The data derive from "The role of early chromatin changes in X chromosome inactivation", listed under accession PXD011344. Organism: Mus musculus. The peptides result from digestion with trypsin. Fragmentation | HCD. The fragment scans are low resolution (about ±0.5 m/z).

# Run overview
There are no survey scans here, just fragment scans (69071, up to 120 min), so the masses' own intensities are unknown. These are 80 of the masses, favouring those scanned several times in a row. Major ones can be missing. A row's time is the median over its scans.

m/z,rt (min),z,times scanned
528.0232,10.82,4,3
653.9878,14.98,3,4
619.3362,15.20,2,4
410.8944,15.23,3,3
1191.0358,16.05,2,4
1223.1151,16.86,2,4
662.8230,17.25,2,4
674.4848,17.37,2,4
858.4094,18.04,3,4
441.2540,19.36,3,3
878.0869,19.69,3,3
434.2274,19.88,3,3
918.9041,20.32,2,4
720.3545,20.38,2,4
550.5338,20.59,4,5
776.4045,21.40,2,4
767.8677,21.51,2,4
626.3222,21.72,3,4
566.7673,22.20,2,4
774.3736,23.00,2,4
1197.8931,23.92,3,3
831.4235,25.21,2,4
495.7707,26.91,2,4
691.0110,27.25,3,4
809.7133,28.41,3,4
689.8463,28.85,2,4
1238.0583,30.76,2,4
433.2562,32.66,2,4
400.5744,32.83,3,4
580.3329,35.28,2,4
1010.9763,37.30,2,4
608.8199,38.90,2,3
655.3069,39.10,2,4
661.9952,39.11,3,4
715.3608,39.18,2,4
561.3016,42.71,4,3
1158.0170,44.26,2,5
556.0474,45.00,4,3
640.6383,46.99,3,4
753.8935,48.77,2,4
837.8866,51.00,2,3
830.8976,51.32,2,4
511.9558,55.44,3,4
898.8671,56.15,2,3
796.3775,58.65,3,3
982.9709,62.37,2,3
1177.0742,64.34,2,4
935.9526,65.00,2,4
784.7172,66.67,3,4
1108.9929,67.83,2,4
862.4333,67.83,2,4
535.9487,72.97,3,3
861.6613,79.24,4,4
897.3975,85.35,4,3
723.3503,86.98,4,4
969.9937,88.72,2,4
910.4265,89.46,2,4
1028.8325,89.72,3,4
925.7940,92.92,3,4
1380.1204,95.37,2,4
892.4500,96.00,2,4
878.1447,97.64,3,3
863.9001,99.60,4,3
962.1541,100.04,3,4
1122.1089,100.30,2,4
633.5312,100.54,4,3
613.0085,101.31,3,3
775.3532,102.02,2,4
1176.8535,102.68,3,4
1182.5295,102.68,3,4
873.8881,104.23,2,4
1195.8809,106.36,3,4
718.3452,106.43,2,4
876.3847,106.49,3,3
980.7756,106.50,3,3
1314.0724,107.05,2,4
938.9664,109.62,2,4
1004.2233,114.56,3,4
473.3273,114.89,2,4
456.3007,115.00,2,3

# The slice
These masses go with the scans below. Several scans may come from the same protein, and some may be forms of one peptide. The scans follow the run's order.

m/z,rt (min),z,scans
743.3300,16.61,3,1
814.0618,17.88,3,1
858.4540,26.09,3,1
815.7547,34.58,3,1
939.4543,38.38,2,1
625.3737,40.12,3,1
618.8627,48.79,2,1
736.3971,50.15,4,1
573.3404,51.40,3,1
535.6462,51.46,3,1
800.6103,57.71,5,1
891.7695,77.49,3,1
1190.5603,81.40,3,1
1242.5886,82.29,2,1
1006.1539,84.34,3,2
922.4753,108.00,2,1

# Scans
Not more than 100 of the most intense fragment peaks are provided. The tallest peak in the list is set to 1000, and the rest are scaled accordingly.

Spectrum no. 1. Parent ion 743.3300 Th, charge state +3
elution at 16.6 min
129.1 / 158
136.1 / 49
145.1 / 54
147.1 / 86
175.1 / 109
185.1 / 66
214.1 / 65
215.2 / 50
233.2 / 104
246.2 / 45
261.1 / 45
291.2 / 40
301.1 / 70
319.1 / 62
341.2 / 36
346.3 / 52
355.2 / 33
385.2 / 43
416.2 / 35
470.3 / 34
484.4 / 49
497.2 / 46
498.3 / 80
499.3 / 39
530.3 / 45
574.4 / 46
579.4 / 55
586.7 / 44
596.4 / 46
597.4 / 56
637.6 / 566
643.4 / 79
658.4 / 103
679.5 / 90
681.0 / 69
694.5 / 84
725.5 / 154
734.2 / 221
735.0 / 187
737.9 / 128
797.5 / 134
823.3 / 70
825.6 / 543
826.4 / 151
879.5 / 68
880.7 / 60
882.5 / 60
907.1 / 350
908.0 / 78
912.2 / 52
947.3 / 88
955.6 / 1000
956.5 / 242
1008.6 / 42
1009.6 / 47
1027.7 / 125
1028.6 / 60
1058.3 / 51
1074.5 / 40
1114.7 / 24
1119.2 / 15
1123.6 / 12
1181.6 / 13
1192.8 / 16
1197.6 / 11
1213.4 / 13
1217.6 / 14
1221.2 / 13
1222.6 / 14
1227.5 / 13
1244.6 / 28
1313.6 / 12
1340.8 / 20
ID: SSGSPYGGGYGSGGGSGGYGSRR(me)F (prob. 0.45); else SSGSPYGGGYGSGGGSGGYGSR(me)RF (prob. 0.45)
Positional isomers that this scan does not fully resolve.
Protein: Heterogeneous nuclear ribonucleoprotein A3 (Hnrnpa3, Q8BG05)
Fragment assignments for the leading candidate:
136.1: Imm-Y
147.1: a2
175.1: b2
214.1: b3-H2O
301.1: b4-H2O
416.2: b5
637.6: y20 3+
658.4: y14 2+ or b16 2+
679.5: y22-H2O 3+
825.6: y18 2+ or b20 2+
907.1: y19 2+
947.3: b22 2+ or y20-NH3 2+
955.6: y20 2+
1027.7: y22 2+

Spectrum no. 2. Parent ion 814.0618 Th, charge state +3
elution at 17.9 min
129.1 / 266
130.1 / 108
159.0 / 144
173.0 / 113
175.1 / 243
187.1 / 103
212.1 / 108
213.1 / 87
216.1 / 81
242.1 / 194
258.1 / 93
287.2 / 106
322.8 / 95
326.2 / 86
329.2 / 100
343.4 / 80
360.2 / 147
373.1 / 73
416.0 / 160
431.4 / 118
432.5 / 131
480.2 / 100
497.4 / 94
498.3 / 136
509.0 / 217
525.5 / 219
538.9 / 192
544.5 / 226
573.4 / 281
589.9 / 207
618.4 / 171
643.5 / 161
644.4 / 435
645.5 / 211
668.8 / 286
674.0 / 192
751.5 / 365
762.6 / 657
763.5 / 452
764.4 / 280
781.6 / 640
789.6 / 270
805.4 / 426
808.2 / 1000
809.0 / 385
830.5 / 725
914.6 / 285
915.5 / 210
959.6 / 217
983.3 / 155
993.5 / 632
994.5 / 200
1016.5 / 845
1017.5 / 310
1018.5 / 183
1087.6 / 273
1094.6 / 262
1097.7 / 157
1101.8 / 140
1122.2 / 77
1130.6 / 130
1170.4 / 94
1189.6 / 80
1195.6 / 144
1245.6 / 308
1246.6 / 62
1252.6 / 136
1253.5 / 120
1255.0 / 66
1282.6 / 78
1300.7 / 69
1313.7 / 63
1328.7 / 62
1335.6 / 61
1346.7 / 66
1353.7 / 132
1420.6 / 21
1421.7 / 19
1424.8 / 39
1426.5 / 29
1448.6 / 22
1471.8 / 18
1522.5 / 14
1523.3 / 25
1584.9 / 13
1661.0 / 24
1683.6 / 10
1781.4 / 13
ID: (pyro)-QQREPELETTGTAGEGEAAAAGKR (prob. 0.99)
Protein: ATP-dependent RNA helicase DDX51 (Ddx51, Q6P9R1)
Fragment assignments:
175.1: y1
212.1: a2
216.1: y4 2+
287.2: y6 2+
322.8: y7 2+
360.2: y3
416.0: y9 2+ or y14 3+
431.4: y4
480.2: y10 2+
497.4: b8 2+
509.0: y11 2+
544.5: y12 2+
573.4: y6
644.4: y7
645.5: y7 isotope
674.0: y15 2+
751.5: b6
805.4: b15 2+
808.2: prec-H2O 3+
830.5: y9
959.6: y10
993.5: b8
994.5: b8 isotope
1016.5: y11
1017.5: y11 isotope
1087.6: y12
1094.6: b9
1195.6: b10
1245.6: y14
1246.6: y14 isotope
1252.6: b11
1253.5: b11 isotope
1328.7: y15-H2O
1335.6: b12-H2O
1346.7: y15
1353.7: b12
1424.8: b13

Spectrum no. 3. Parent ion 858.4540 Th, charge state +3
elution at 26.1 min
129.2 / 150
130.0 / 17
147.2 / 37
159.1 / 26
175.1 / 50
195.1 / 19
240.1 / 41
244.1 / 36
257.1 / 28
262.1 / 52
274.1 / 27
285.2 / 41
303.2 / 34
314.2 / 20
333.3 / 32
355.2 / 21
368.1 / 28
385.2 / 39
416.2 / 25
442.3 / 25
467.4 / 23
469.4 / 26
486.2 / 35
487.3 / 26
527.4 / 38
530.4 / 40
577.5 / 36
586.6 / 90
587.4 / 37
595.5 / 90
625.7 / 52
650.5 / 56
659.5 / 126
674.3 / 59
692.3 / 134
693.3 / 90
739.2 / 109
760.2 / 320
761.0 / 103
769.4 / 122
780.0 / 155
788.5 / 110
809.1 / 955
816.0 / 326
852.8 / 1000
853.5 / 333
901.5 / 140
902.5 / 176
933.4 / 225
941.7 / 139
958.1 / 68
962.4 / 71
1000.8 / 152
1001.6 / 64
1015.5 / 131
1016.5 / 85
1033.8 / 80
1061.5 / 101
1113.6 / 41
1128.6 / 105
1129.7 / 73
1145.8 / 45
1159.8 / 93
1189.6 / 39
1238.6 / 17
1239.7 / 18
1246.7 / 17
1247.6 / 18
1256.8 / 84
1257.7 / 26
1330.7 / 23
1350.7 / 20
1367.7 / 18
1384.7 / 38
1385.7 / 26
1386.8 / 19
ID: QRYEDQLKQQQLLNEENLRK (prob. 0.99)
Protein: ATPase family AAA domain-containing protein 3A (Atad3a, Q925I1)
Fragment assignments:
129.2: y1-H2O
147.2: y1
257.1: a2
303.2: y2
416.2: y3
530.4: y4
595.5: b9 2+
659.5: b10 2+ or y5
674.3: b5-H2O
692.3: b5
780.0: b12 2+
788.5: y6
816.0: y19 3+
852.8: prec-H2O 3+
902.5: y7
933.4: b7
941.7: y15 2+
958.1: b15 2+
1015.5: y8
1016.5: y8 isotope
1061.5: b8
1128.6: y9
1129.7: y9 isotope
1189.6: b9
1256.8: y10
1257.7: y10 isotope
1384.7: y11
1385.7: y11 isotope

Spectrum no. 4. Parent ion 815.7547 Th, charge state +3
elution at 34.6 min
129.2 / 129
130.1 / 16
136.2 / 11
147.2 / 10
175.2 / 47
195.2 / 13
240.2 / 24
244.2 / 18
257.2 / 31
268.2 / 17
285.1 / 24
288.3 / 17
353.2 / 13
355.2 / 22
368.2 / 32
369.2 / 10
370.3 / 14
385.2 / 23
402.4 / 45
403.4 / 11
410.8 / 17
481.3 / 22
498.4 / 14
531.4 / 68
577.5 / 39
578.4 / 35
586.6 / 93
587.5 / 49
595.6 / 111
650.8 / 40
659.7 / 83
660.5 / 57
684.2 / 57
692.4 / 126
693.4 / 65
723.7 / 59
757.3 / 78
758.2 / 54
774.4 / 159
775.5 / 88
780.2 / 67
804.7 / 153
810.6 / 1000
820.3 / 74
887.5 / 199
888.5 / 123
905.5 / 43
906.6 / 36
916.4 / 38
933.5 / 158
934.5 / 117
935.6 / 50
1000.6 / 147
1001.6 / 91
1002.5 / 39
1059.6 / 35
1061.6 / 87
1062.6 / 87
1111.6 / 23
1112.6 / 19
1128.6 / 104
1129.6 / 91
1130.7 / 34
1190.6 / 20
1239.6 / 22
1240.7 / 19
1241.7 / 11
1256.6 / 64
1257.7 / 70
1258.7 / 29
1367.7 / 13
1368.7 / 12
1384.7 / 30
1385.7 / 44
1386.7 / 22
Relative to scan 3, the neutral mass is about 128.10 Da lighter. Recurring here: scan 3's b5, b7, b8, b9 2+ and b12 2+. Shifted by that mass: scan 3's y2 to 175.2 (y1 here), y3 to 288.3 (y2 here), y4 to 402.4 (y3 here), y7 to 774.4 (y6 here), y8 to 887.5 (y7 here).
ID: QRYEDQLKQQQLLNEENLR (prob. 0.98)
Protein: ATPase family AAA domain-containing protein 3A (Atad3a, Q925I1)
Fragment assignments:
175.2: y1
285.1: b2
288.3: y2
385.2: y3-NH3
402.4: y3
403.4: y3 isotope
531.4: y4
577.5: b4
586.6: b9-H2O 2+
595.6: b9 2+
659.7: b10 2+
692.4: b5
693.4: b5 isotope
774.4: y6
775.5: y6 isotope
780.2: b12 2+
804.7: y13-H2O 2+
820.3: b6
887.5: y7
888.5: y7 isotope
905.5: a7
916.4: b7-NH3
933.5: b7
934.5: b7 isotope
1000.6: y8
1001.6: y8 isotope
1061.6: b8
1111.6: y9-NH3
1112.6: y9-NH3 isotope
1128.6: y9
1129.6: y9 isotope
1239.6: y10-NH3
1240.7: y10-NH3 isotope
1256.6: y10
1384.7: y11

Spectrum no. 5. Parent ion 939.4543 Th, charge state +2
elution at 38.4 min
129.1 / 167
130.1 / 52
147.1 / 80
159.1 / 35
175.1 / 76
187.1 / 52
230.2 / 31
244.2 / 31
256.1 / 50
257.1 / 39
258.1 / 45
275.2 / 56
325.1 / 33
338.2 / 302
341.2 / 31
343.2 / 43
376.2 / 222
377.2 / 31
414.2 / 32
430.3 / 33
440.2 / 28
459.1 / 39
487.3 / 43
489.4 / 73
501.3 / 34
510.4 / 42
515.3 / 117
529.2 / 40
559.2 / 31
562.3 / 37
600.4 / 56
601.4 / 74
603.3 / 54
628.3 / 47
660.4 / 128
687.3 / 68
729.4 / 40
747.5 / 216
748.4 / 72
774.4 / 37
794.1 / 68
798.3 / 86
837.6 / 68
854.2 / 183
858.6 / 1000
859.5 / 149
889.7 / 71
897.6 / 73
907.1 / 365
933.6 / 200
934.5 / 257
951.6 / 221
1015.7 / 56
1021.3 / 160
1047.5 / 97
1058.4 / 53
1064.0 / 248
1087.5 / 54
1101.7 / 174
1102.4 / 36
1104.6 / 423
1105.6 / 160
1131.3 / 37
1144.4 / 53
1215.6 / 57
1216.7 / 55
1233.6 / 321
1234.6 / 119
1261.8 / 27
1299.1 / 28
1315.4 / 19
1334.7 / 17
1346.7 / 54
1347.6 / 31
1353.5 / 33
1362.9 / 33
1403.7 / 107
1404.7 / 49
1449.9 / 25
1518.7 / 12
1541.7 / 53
ID: VSSSNGLEGNWSGNITQK (prob. 0.99)
Protein: Protein Jade-3 (Jade3, Q6IE82)
Fragment assignments:
129.1: y1-H2O
147.1: y1
187.1: b2
256.1: b3-H2O
258.1: y2-NH3
275.2: y2
343.2: b4-H2O
376.2: y3
377.2: y3 isotope
489.4: y4
515.3: b6-NH3
603.3: y5
628.3: b7-NH3
660.4: y6
729.4: y7-H2O
747.5: y7
748.4: y7 isotope
774.4: b8
933.6: y8
1047.5: y9
1087.5: y10-NH3
1104.6: y10
1105.6: y10 isotope
1215.6: y11-H2O
1233.6: y11
1234.6: y11 isotope
1346.7: y12
1347.6: y12 isotope
1403.7: y13
1404.7: y13 isotope

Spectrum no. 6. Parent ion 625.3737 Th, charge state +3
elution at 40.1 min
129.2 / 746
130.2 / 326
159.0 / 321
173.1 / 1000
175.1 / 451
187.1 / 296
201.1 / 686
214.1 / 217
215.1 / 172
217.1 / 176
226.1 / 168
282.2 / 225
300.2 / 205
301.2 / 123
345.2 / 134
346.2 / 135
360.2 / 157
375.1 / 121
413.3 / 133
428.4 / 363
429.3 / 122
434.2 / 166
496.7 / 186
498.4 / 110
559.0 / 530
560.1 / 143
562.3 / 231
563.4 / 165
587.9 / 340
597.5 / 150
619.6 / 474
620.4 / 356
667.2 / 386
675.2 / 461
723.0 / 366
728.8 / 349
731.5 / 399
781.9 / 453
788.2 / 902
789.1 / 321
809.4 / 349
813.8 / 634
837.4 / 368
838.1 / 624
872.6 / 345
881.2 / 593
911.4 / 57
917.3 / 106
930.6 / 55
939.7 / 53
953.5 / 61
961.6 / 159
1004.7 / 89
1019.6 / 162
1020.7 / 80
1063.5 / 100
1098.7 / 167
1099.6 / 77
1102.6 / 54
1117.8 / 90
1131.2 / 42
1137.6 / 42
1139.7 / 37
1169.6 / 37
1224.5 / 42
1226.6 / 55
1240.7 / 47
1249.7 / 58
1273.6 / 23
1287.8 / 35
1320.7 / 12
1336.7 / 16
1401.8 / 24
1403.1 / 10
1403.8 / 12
ID: ISVLEALRHPIQVSRR (prob. 0.99)
Protein: ATPase family AAA domain-containing protein 3A (Atad3a, Q925I1)
Fragment assignments:
173.1: a2
175.1: y1
201.1: b2
282.2: b3-H2O
300.2: b3
413.3: b4
428.4: y7 2+
496.7: y8 2+
559.0: b10 2+ or y14 3+
587.9: y15 3+
619.6: prec-H2O 3+
667.2: y11 2+
728.8: b13 2+
731.5: y12 2+
788.2: y13 2+
837.4: y14 2+
881.2: y15 2+
1019.6: b9
1020.7: b9 isotope
1098.7: b10-H2O

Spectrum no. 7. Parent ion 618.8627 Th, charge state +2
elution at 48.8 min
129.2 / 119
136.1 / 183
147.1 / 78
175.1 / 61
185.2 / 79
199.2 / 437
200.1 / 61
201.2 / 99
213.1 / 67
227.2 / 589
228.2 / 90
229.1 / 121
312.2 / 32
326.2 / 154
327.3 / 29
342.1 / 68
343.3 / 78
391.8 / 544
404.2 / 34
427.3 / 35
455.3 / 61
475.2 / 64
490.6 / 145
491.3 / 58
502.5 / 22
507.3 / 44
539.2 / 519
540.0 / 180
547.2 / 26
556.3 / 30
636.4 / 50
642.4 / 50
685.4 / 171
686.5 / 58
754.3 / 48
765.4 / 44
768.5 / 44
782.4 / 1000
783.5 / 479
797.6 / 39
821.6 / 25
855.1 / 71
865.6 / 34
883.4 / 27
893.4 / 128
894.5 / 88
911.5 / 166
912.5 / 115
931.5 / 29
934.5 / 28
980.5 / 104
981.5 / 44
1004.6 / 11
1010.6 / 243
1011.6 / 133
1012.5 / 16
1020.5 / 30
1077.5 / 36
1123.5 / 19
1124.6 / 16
ID: LLVEPPLAQEK (prob. 0.99)
Protein: Genetic suppressor element 1 (Gse1, Q3U3C9)
Fragment assignments:
129.2: y1-H2O
147.1: y1
199.2: a2
227.2: b2
326.2: b3
343.3: y6 2+
391.8: y7 2+
404.2: y3
427.3: a4
455.3: b4
475.2: y4
685.4: y6
686.5: y6 isotope
765.4: y7-NH3
782.4: y7
783.5: y7 isotope
893.4: y8-H2O
911.5: y8
912.5: y8 isotope
1010.6: y9
1011.6: y9 isotope

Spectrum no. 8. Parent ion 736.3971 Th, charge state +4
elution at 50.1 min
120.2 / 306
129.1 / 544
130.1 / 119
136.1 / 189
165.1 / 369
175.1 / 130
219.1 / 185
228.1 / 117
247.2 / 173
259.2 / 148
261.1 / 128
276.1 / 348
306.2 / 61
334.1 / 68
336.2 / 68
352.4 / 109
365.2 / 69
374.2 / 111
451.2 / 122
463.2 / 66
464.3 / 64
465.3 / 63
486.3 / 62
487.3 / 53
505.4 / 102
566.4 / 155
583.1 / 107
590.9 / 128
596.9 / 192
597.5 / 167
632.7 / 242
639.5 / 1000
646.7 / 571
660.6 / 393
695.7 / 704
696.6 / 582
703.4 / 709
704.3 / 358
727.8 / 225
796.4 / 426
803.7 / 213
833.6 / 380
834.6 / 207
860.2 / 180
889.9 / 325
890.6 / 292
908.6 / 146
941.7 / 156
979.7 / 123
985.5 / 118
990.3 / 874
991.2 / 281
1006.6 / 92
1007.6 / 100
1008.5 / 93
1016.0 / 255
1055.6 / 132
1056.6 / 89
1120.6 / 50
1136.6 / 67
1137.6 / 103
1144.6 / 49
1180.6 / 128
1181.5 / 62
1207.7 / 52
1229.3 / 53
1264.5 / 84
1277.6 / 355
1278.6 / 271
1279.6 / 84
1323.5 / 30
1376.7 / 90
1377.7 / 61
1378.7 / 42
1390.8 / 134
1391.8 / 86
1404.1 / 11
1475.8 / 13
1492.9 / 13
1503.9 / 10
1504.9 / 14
ID: FQPLNLQRPVHHVVPPSTVTEDYLR (prob. 0.99)
Protein: Genetic suppressor element 1 (Gse1, Q3U3C9)
Fragment assignments:
120.2: Imm-F
136.1: Imm-Y
175.1: y1
259.2: b2-NH3
276.1: b2
451.2: y3
486.3: b4
566.4: y4
590.9: y10 2+
597.5: b10 2+
639.5: y11 2+
796.4: y6
833.6: b14 2+
889.9: y23 3+
1180.6: y10
1181.5: y10 isotope
1229.3: y21 2+
1277.6: y11
1278.6: y11 isotope
1376.7: y12
1377.7: y12 isotope
1475.8: y13

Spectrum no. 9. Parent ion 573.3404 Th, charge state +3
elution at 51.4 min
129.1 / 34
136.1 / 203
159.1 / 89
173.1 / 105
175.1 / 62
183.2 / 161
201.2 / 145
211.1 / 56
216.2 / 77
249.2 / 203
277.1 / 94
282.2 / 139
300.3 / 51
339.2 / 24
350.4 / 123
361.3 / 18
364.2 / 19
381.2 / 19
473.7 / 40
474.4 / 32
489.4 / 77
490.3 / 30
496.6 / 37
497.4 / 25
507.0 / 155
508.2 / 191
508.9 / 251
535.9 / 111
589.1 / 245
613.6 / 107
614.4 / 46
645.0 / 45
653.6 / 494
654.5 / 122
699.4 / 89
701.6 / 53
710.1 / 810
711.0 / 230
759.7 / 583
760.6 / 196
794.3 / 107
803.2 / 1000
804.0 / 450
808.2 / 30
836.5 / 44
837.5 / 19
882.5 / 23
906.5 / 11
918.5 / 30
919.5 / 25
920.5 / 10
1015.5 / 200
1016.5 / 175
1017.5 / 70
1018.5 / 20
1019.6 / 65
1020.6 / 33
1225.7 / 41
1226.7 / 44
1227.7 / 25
Relative to scan 6, this peptide measures about 156.10 Da lighter. The peaks in common include scan 6's b2, b3, b9 and y1. Moved by the same mass, divided by the ion's charge: scan 6's y7 2+ to 350.4 (y6 2+ here), y11 2+ to 589.1 (y10 2+ here), y12 2+ to 653.6 (y11 2+ here), y13 2+ to 710.1 (y12 2+ here), y14 2+ to 759.7 (y13 2+ here).
ID: ISVLEALRHPIQVSR (prob. 0.99)
Protein: ATPase family AAA domain-containing protein 3A (Atad3a, Q925I1)
Fragment assignments:
173.1: a2
175.1: y1
183.2: b2-H2O
201.2: b2
282.2: b3-H2O
300.3: b3
350.4: y6 2+
361.3: y3
473.7: y12 3+
489.4: y4
490.3: y4 isotope
507.0: y13 3+
535.9: y14 3+
589.1: y10 2+
613.6: b6
614.4: b6 isotope
653.6: y11 2+
699.4: y6
710.1: y12 2+
759.7: y13 2+
794.3: y14-H2O 2+ or y14-NH3 2+
803.2: y14 2+
836.5: y7
837.5: y7 isotope
882.5: b8
1019.6: b9
1020.6: b9 isotope

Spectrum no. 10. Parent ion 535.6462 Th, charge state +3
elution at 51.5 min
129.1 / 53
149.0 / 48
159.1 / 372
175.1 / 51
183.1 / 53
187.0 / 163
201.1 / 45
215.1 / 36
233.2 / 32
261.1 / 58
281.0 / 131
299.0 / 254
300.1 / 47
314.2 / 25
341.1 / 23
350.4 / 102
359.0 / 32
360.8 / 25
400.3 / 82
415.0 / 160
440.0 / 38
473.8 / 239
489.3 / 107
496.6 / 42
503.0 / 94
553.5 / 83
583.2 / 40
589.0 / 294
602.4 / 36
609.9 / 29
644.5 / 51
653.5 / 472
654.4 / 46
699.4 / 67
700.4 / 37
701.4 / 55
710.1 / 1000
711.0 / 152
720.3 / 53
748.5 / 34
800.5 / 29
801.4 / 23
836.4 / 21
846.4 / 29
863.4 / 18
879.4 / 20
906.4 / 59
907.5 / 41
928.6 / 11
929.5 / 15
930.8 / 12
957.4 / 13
Relative to scan 9, this peptide measures about 113.08 Da lighter. Recurring here: that scan's y4, y6, y6 2+, y7, y10 2+, y11 2+, y12 2+ and y12 3+. Moved by the same mass: that scan's b3 to 187.0 (b2 here), b9 to 906.4 (b8 here).
ID: SVLEALRHPIQVSR (prob. 0.99)
Protein: ATPase family AAA domain-containing protein 3A (Atad3a, Q925I1)
Fragment assignments:
159.1: a2
175.1: y1
187.0: b2
350.4: y6 2+
473.8: y12 3+
489.3: y4
553.5: y9 2+
589.0: y10 2+
602.4: y5
653.5: y11 2+
699.4: y6
700.4: y6 isotope
710.1: y12 2+
836.4: y7
906.4: b8
907.5: b8 isotope

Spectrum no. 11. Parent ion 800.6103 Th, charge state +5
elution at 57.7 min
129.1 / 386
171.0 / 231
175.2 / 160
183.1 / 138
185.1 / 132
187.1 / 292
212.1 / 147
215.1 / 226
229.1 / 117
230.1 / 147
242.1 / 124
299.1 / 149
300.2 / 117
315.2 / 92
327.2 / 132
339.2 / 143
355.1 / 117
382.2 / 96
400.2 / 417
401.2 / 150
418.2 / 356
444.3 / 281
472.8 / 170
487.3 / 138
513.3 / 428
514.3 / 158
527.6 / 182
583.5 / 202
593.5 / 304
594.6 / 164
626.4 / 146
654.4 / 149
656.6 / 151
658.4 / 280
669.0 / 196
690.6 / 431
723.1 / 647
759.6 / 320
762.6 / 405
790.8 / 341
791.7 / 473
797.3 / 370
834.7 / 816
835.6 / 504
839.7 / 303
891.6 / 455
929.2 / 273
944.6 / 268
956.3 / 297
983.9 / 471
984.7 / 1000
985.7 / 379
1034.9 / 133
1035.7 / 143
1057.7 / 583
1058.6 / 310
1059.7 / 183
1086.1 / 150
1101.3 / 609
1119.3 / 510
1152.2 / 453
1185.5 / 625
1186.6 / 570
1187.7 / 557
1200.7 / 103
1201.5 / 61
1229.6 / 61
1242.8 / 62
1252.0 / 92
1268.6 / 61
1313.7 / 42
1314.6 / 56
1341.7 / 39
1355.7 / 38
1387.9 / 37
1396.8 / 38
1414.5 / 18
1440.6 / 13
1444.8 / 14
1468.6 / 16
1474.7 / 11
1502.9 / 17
ID: STQTILGQQRPSLSQATSFGELSGPLKPGSPYCHPTAR isolated at M+1 (prob. 0.25)
Protein: Genetic suppressor element 1 (Gse1, Q3U3C9), if the peptide is right
Fragment assignments:
171.0: b2-H2O
175.2: y1
229.1: y2-NH3
299.1: b3-H2O
400.2: b4-H2O
418.2: b4
444.3: y4
472.8: y8 2+
513.3: b5-H2O
514.3: b5-H2O isotope
593.5: y11 2+
626.4: b6-H2O
656.6: y19 3+
762.6: y14 2+
834.7: y24 3+ or y16 2+
944.6: y8
983.9: y19 2+
1057.7: y20 2+
1101.3: y21 2+
1119.3: y32 3+
1185.5: y11
1186.6: y11 isotope
1200.7: b23-H2O 2+
1252.0: b36 3+
1313.7: y12

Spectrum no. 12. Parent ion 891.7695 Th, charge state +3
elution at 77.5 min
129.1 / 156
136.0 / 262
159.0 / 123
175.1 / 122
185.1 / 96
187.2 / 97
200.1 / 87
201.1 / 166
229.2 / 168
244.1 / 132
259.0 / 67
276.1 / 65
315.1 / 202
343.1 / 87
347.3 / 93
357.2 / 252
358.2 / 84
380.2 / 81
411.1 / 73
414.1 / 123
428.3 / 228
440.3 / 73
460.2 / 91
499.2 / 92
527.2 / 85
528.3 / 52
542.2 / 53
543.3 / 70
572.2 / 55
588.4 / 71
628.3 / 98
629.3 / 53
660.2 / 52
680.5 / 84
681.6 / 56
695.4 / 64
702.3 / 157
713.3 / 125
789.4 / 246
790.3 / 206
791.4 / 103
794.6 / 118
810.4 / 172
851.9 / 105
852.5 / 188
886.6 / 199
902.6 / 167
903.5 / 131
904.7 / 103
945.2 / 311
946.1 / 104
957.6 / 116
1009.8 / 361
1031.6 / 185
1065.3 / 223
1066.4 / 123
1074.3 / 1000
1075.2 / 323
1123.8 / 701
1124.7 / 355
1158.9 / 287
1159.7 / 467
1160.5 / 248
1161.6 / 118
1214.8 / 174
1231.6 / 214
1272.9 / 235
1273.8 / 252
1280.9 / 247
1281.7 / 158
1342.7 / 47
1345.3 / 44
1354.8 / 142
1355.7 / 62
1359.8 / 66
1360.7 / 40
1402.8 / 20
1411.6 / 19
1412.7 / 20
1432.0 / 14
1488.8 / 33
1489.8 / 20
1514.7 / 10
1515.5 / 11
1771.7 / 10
ID: IDQAVEEWDVEKAEELSNQLATR (prob. 0.99)
Protein: Protein FAM204A (Fam204a, Q8C6C7)
Fragment assignments:
159.0: Imm-W
175.1: y1
201.1: a2
229.2: b2
276.1: y2
347.3: y3
357.2: b3
358.2: b3 isotope
411.1: b4-NH3
428.3: b4
460.2: y4
499.2: a5
527.2: b5
588.4: y5
628.3: a6
680.5: y12 2+
702.3: y6
713.3: b12-NH3 2+ or b12-H2O 2+
789.4: y7
794.6: y14 2+
851.9: y15 2+
886.6: b15 2+
902.6: y8
945.2: y16 2+
1009.8: y17 2+
1031.6: y9
1074.3: y18 2+
1123.8: y19 2+
1158.9: y20 2+
1160.5: y10
1161.6: y10 isotope
1231.6: y11
1280.9: y22 2+
1342.7: y12-NH3
1359.8: y12
1360.7: y12 isotope
1488.8: y13
1489.8: y13 isotope
1771.7: b15

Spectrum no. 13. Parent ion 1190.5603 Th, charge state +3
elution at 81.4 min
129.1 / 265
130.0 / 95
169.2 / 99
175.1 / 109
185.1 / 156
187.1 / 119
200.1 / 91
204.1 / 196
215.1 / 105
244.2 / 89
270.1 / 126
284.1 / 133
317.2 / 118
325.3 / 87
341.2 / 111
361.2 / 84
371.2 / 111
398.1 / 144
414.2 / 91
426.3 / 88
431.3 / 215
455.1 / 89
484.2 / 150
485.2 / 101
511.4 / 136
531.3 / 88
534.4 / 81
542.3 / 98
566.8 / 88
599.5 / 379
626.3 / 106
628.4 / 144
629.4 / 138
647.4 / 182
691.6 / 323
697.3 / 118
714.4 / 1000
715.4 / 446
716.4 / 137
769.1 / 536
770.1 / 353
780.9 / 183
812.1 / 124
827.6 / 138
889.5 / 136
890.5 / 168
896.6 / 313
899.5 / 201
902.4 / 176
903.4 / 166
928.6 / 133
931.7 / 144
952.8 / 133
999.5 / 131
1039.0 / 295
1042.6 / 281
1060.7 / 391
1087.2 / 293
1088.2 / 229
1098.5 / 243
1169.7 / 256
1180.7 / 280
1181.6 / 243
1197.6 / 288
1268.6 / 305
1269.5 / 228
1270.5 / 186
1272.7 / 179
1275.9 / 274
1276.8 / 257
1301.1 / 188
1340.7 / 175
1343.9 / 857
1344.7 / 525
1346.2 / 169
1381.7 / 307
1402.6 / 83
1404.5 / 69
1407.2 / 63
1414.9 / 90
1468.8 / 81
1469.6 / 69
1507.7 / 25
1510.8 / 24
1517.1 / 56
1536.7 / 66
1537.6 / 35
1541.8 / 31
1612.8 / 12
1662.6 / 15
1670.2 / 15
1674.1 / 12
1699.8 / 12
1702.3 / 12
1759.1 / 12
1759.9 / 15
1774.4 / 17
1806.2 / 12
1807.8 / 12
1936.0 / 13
ID: (ac)-SGEDSEVRPVAVAEGSSNGSSGSPSPGDTLPWNLGK (prob. 0.99)
Protein: Isoform PLEC-0,1C of Plectin (Plec, Q9QXS1-6)
Fragment assignments:
129.1: y1-H2O
187.1: b2 or y2-NH3
204.1: y2
317.2: y3
431.3: y4
599.5: y11 2+ or y5-H2O
691.6: y13 2+
714.4: y6
715.4: y6 isotope
827.6: y7
902.4: b8
928.6: y8
999.5: b9
1042.6: b22-H2O 2+ or y22-H2O 2+
1098.5: b10
1169.7: b11
1180.7: y11-NH3
1181.6: y11-NH3 isotope
1197.6: y11
1268.6: b12
1269.5: b12 isotope
1381.7: y13
1468.8: y14
1469.6: y14 isotope

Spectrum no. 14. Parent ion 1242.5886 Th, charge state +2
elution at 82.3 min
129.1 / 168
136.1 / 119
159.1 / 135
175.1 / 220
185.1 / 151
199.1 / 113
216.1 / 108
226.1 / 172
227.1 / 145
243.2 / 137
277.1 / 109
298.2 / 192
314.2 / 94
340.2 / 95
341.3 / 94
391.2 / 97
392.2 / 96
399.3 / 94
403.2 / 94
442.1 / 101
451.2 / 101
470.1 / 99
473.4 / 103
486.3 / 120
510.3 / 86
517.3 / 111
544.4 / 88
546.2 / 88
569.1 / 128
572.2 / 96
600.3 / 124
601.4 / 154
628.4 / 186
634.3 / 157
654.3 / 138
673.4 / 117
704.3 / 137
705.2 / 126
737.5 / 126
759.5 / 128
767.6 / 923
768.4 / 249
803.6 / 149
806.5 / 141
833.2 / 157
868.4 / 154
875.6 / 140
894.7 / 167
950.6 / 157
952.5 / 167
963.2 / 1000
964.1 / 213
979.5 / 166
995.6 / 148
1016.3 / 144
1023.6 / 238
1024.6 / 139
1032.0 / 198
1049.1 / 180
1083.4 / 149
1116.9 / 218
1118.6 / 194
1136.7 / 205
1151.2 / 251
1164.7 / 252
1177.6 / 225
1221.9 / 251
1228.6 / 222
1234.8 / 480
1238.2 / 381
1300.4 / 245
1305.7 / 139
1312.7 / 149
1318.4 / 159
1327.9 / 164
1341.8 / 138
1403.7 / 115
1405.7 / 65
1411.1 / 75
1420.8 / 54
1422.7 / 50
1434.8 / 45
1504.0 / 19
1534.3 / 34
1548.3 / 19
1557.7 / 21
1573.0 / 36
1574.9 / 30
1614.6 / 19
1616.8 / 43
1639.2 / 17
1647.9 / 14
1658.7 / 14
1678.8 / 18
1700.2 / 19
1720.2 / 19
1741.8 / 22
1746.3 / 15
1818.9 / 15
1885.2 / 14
ID: no confident match

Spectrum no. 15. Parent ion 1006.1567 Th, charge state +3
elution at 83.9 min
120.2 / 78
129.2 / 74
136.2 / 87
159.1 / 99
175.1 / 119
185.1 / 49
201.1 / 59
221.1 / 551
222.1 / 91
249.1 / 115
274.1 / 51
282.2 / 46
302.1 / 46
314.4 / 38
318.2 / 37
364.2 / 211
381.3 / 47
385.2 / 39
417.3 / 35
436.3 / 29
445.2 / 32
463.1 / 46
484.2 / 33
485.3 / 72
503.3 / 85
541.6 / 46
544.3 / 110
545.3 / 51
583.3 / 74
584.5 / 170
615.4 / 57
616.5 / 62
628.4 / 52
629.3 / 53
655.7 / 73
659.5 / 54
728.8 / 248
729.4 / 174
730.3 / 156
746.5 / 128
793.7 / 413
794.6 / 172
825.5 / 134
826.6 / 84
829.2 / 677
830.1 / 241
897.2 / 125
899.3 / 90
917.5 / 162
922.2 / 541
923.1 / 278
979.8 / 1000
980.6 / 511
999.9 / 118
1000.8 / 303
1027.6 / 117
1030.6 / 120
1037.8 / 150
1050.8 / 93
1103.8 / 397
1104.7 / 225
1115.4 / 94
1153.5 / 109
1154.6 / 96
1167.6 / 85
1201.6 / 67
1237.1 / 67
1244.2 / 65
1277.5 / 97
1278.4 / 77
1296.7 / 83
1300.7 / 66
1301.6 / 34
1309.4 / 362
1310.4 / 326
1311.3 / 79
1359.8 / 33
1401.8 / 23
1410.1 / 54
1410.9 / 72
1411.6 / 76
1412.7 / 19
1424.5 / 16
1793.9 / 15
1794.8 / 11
ID: RQWQGIEAIFEAYQEHIEEQNLER (prob. 0.98)
Protein: Genetic suppressor element 1 (Gse1, Q3U3C9)
Fragment assignments:
120.2: Imm-F
129.2: a1
136.2: Imm-Y
159.1: Imm-W
175.1: y1
385.2: b6 2+
417.3: y3
485.3: b8 2+
584.5: y9 2+
615.4: b10 2+
628.4: a5
659.5: y5
899.3: y7-H2O or b22-H2O 3+
917.5: y7
1030.6: y8
1050.8: b17 2+
1115.4: b18 2+ or y18-H2O 2+
1167.6: y9
1296.7: y10
1300.7: b21 2+
1411.6: b12-H2O
1424.5: y11

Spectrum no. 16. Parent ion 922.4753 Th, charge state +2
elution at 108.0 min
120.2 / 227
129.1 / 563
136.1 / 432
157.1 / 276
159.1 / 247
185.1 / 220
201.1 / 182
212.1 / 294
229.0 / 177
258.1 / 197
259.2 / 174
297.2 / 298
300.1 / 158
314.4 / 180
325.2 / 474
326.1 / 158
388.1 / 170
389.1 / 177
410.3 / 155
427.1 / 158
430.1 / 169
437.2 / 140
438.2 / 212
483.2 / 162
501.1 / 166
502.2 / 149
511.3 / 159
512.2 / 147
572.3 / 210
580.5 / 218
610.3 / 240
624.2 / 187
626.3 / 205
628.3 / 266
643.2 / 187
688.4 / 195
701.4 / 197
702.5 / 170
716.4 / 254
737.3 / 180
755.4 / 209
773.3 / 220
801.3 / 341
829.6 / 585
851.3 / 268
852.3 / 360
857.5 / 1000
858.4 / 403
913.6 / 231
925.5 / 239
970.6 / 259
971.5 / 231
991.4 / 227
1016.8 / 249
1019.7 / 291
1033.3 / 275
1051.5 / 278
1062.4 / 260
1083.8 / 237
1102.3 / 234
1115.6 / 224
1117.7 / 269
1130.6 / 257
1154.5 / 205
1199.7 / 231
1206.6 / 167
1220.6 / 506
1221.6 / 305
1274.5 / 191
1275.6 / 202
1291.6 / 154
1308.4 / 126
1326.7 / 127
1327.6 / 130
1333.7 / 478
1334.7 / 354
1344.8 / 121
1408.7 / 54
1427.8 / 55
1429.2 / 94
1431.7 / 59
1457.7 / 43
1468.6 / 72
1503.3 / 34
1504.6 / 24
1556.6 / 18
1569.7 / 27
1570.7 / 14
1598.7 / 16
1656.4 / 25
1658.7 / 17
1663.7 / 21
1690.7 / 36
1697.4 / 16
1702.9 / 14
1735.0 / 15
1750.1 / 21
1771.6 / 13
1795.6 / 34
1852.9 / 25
ID: GEPGGILCFLPGWQEIK (prob. 0.98)
Protein: ATP-dependent RNA helicase DHX30 (Dhx30, Q99PU8)
Fragment assignments:
120.2: Imm-F
129.1: y1-H2O
389.1: y3
483.2: a6
511.3: b6
624.2: b7
829.6: y15 2+
857.5: y7
858.4: y7 isotope
913.6: prec-H2O 2+
970.6: y8
1117.7: y9
1220.6: y10
1221.6: y10 isotope
1327.6: b13
1333.7: y11
1334.7: y11 isotope
1427.8: a14

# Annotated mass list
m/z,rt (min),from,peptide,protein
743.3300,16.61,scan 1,SSGSPYGGGYGSGGGSGGYGSRR(me)F (site uncertain),Hnrnpa3
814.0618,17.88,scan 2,(pyro)-QQREPELETTGTAGEGEAAAAGKR,Ddx51
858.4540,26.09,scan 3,QRYEDQLKQQQLLNEENLRK,Atad3a
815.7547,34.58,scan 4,QRYEDQLKQQQLLNEENLR,Atad3a
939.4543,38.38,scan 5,VSSSNGLEGNWSGNITQK,Jade3
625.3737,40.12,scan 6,ISVLEALRHPIQVSRR,Atad3a
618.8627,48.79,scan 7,LLVEPPLAQEK,Gse1
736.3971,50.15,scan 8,FQPLNLQRPVHHVVPPSTVTEDYLR,Gse1
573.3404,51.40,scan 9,ISVLEALRHPIQVSR,Atad3a
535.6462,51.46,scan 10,SVLEALRHPIQVSR,Atad3a
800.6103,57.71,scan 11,STQTILGQQRPSLSQATSFGELSGPLKPGSPYCHPTAR isolated at M+1 (only a guess),"Gse1, if the peptide is right"
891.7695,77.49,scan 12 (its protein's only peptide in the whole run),IDQAVEEWDVEKAEELSNQLATR,Fam204a (rests on one peptide)
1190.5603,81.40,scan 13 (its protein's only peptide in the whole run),(ac)-SGEDSEVRPVAVAEGSSNGSSGSPSPGDTLPWNLGK,Plec (rests on one peptide)
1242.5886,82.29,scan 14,unknown,-
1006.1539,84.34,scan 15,RQWQGIEAIFEAYQEHIEEQNLER,Gse1
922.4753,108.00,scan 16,GEPGGILCFLPGWQEIK,Dhx30

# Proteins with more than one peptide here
- Scans 3, 4, 6, 9 and 10: 5 peptides of ATPase family AAA domain-containing protein 3A (Atad3a, Q925I1). These scans cover residues 138-157 and 290-305 of its 591 residues.
- Scans 7, 8 and 15: 3 peptides of Genetic suppressor element 1 (Gse1, Q3U3C9). These scans cover residues 156-166, 196-220 and 1117-1140 of its 1213 residues. Scan 11 may belong here too.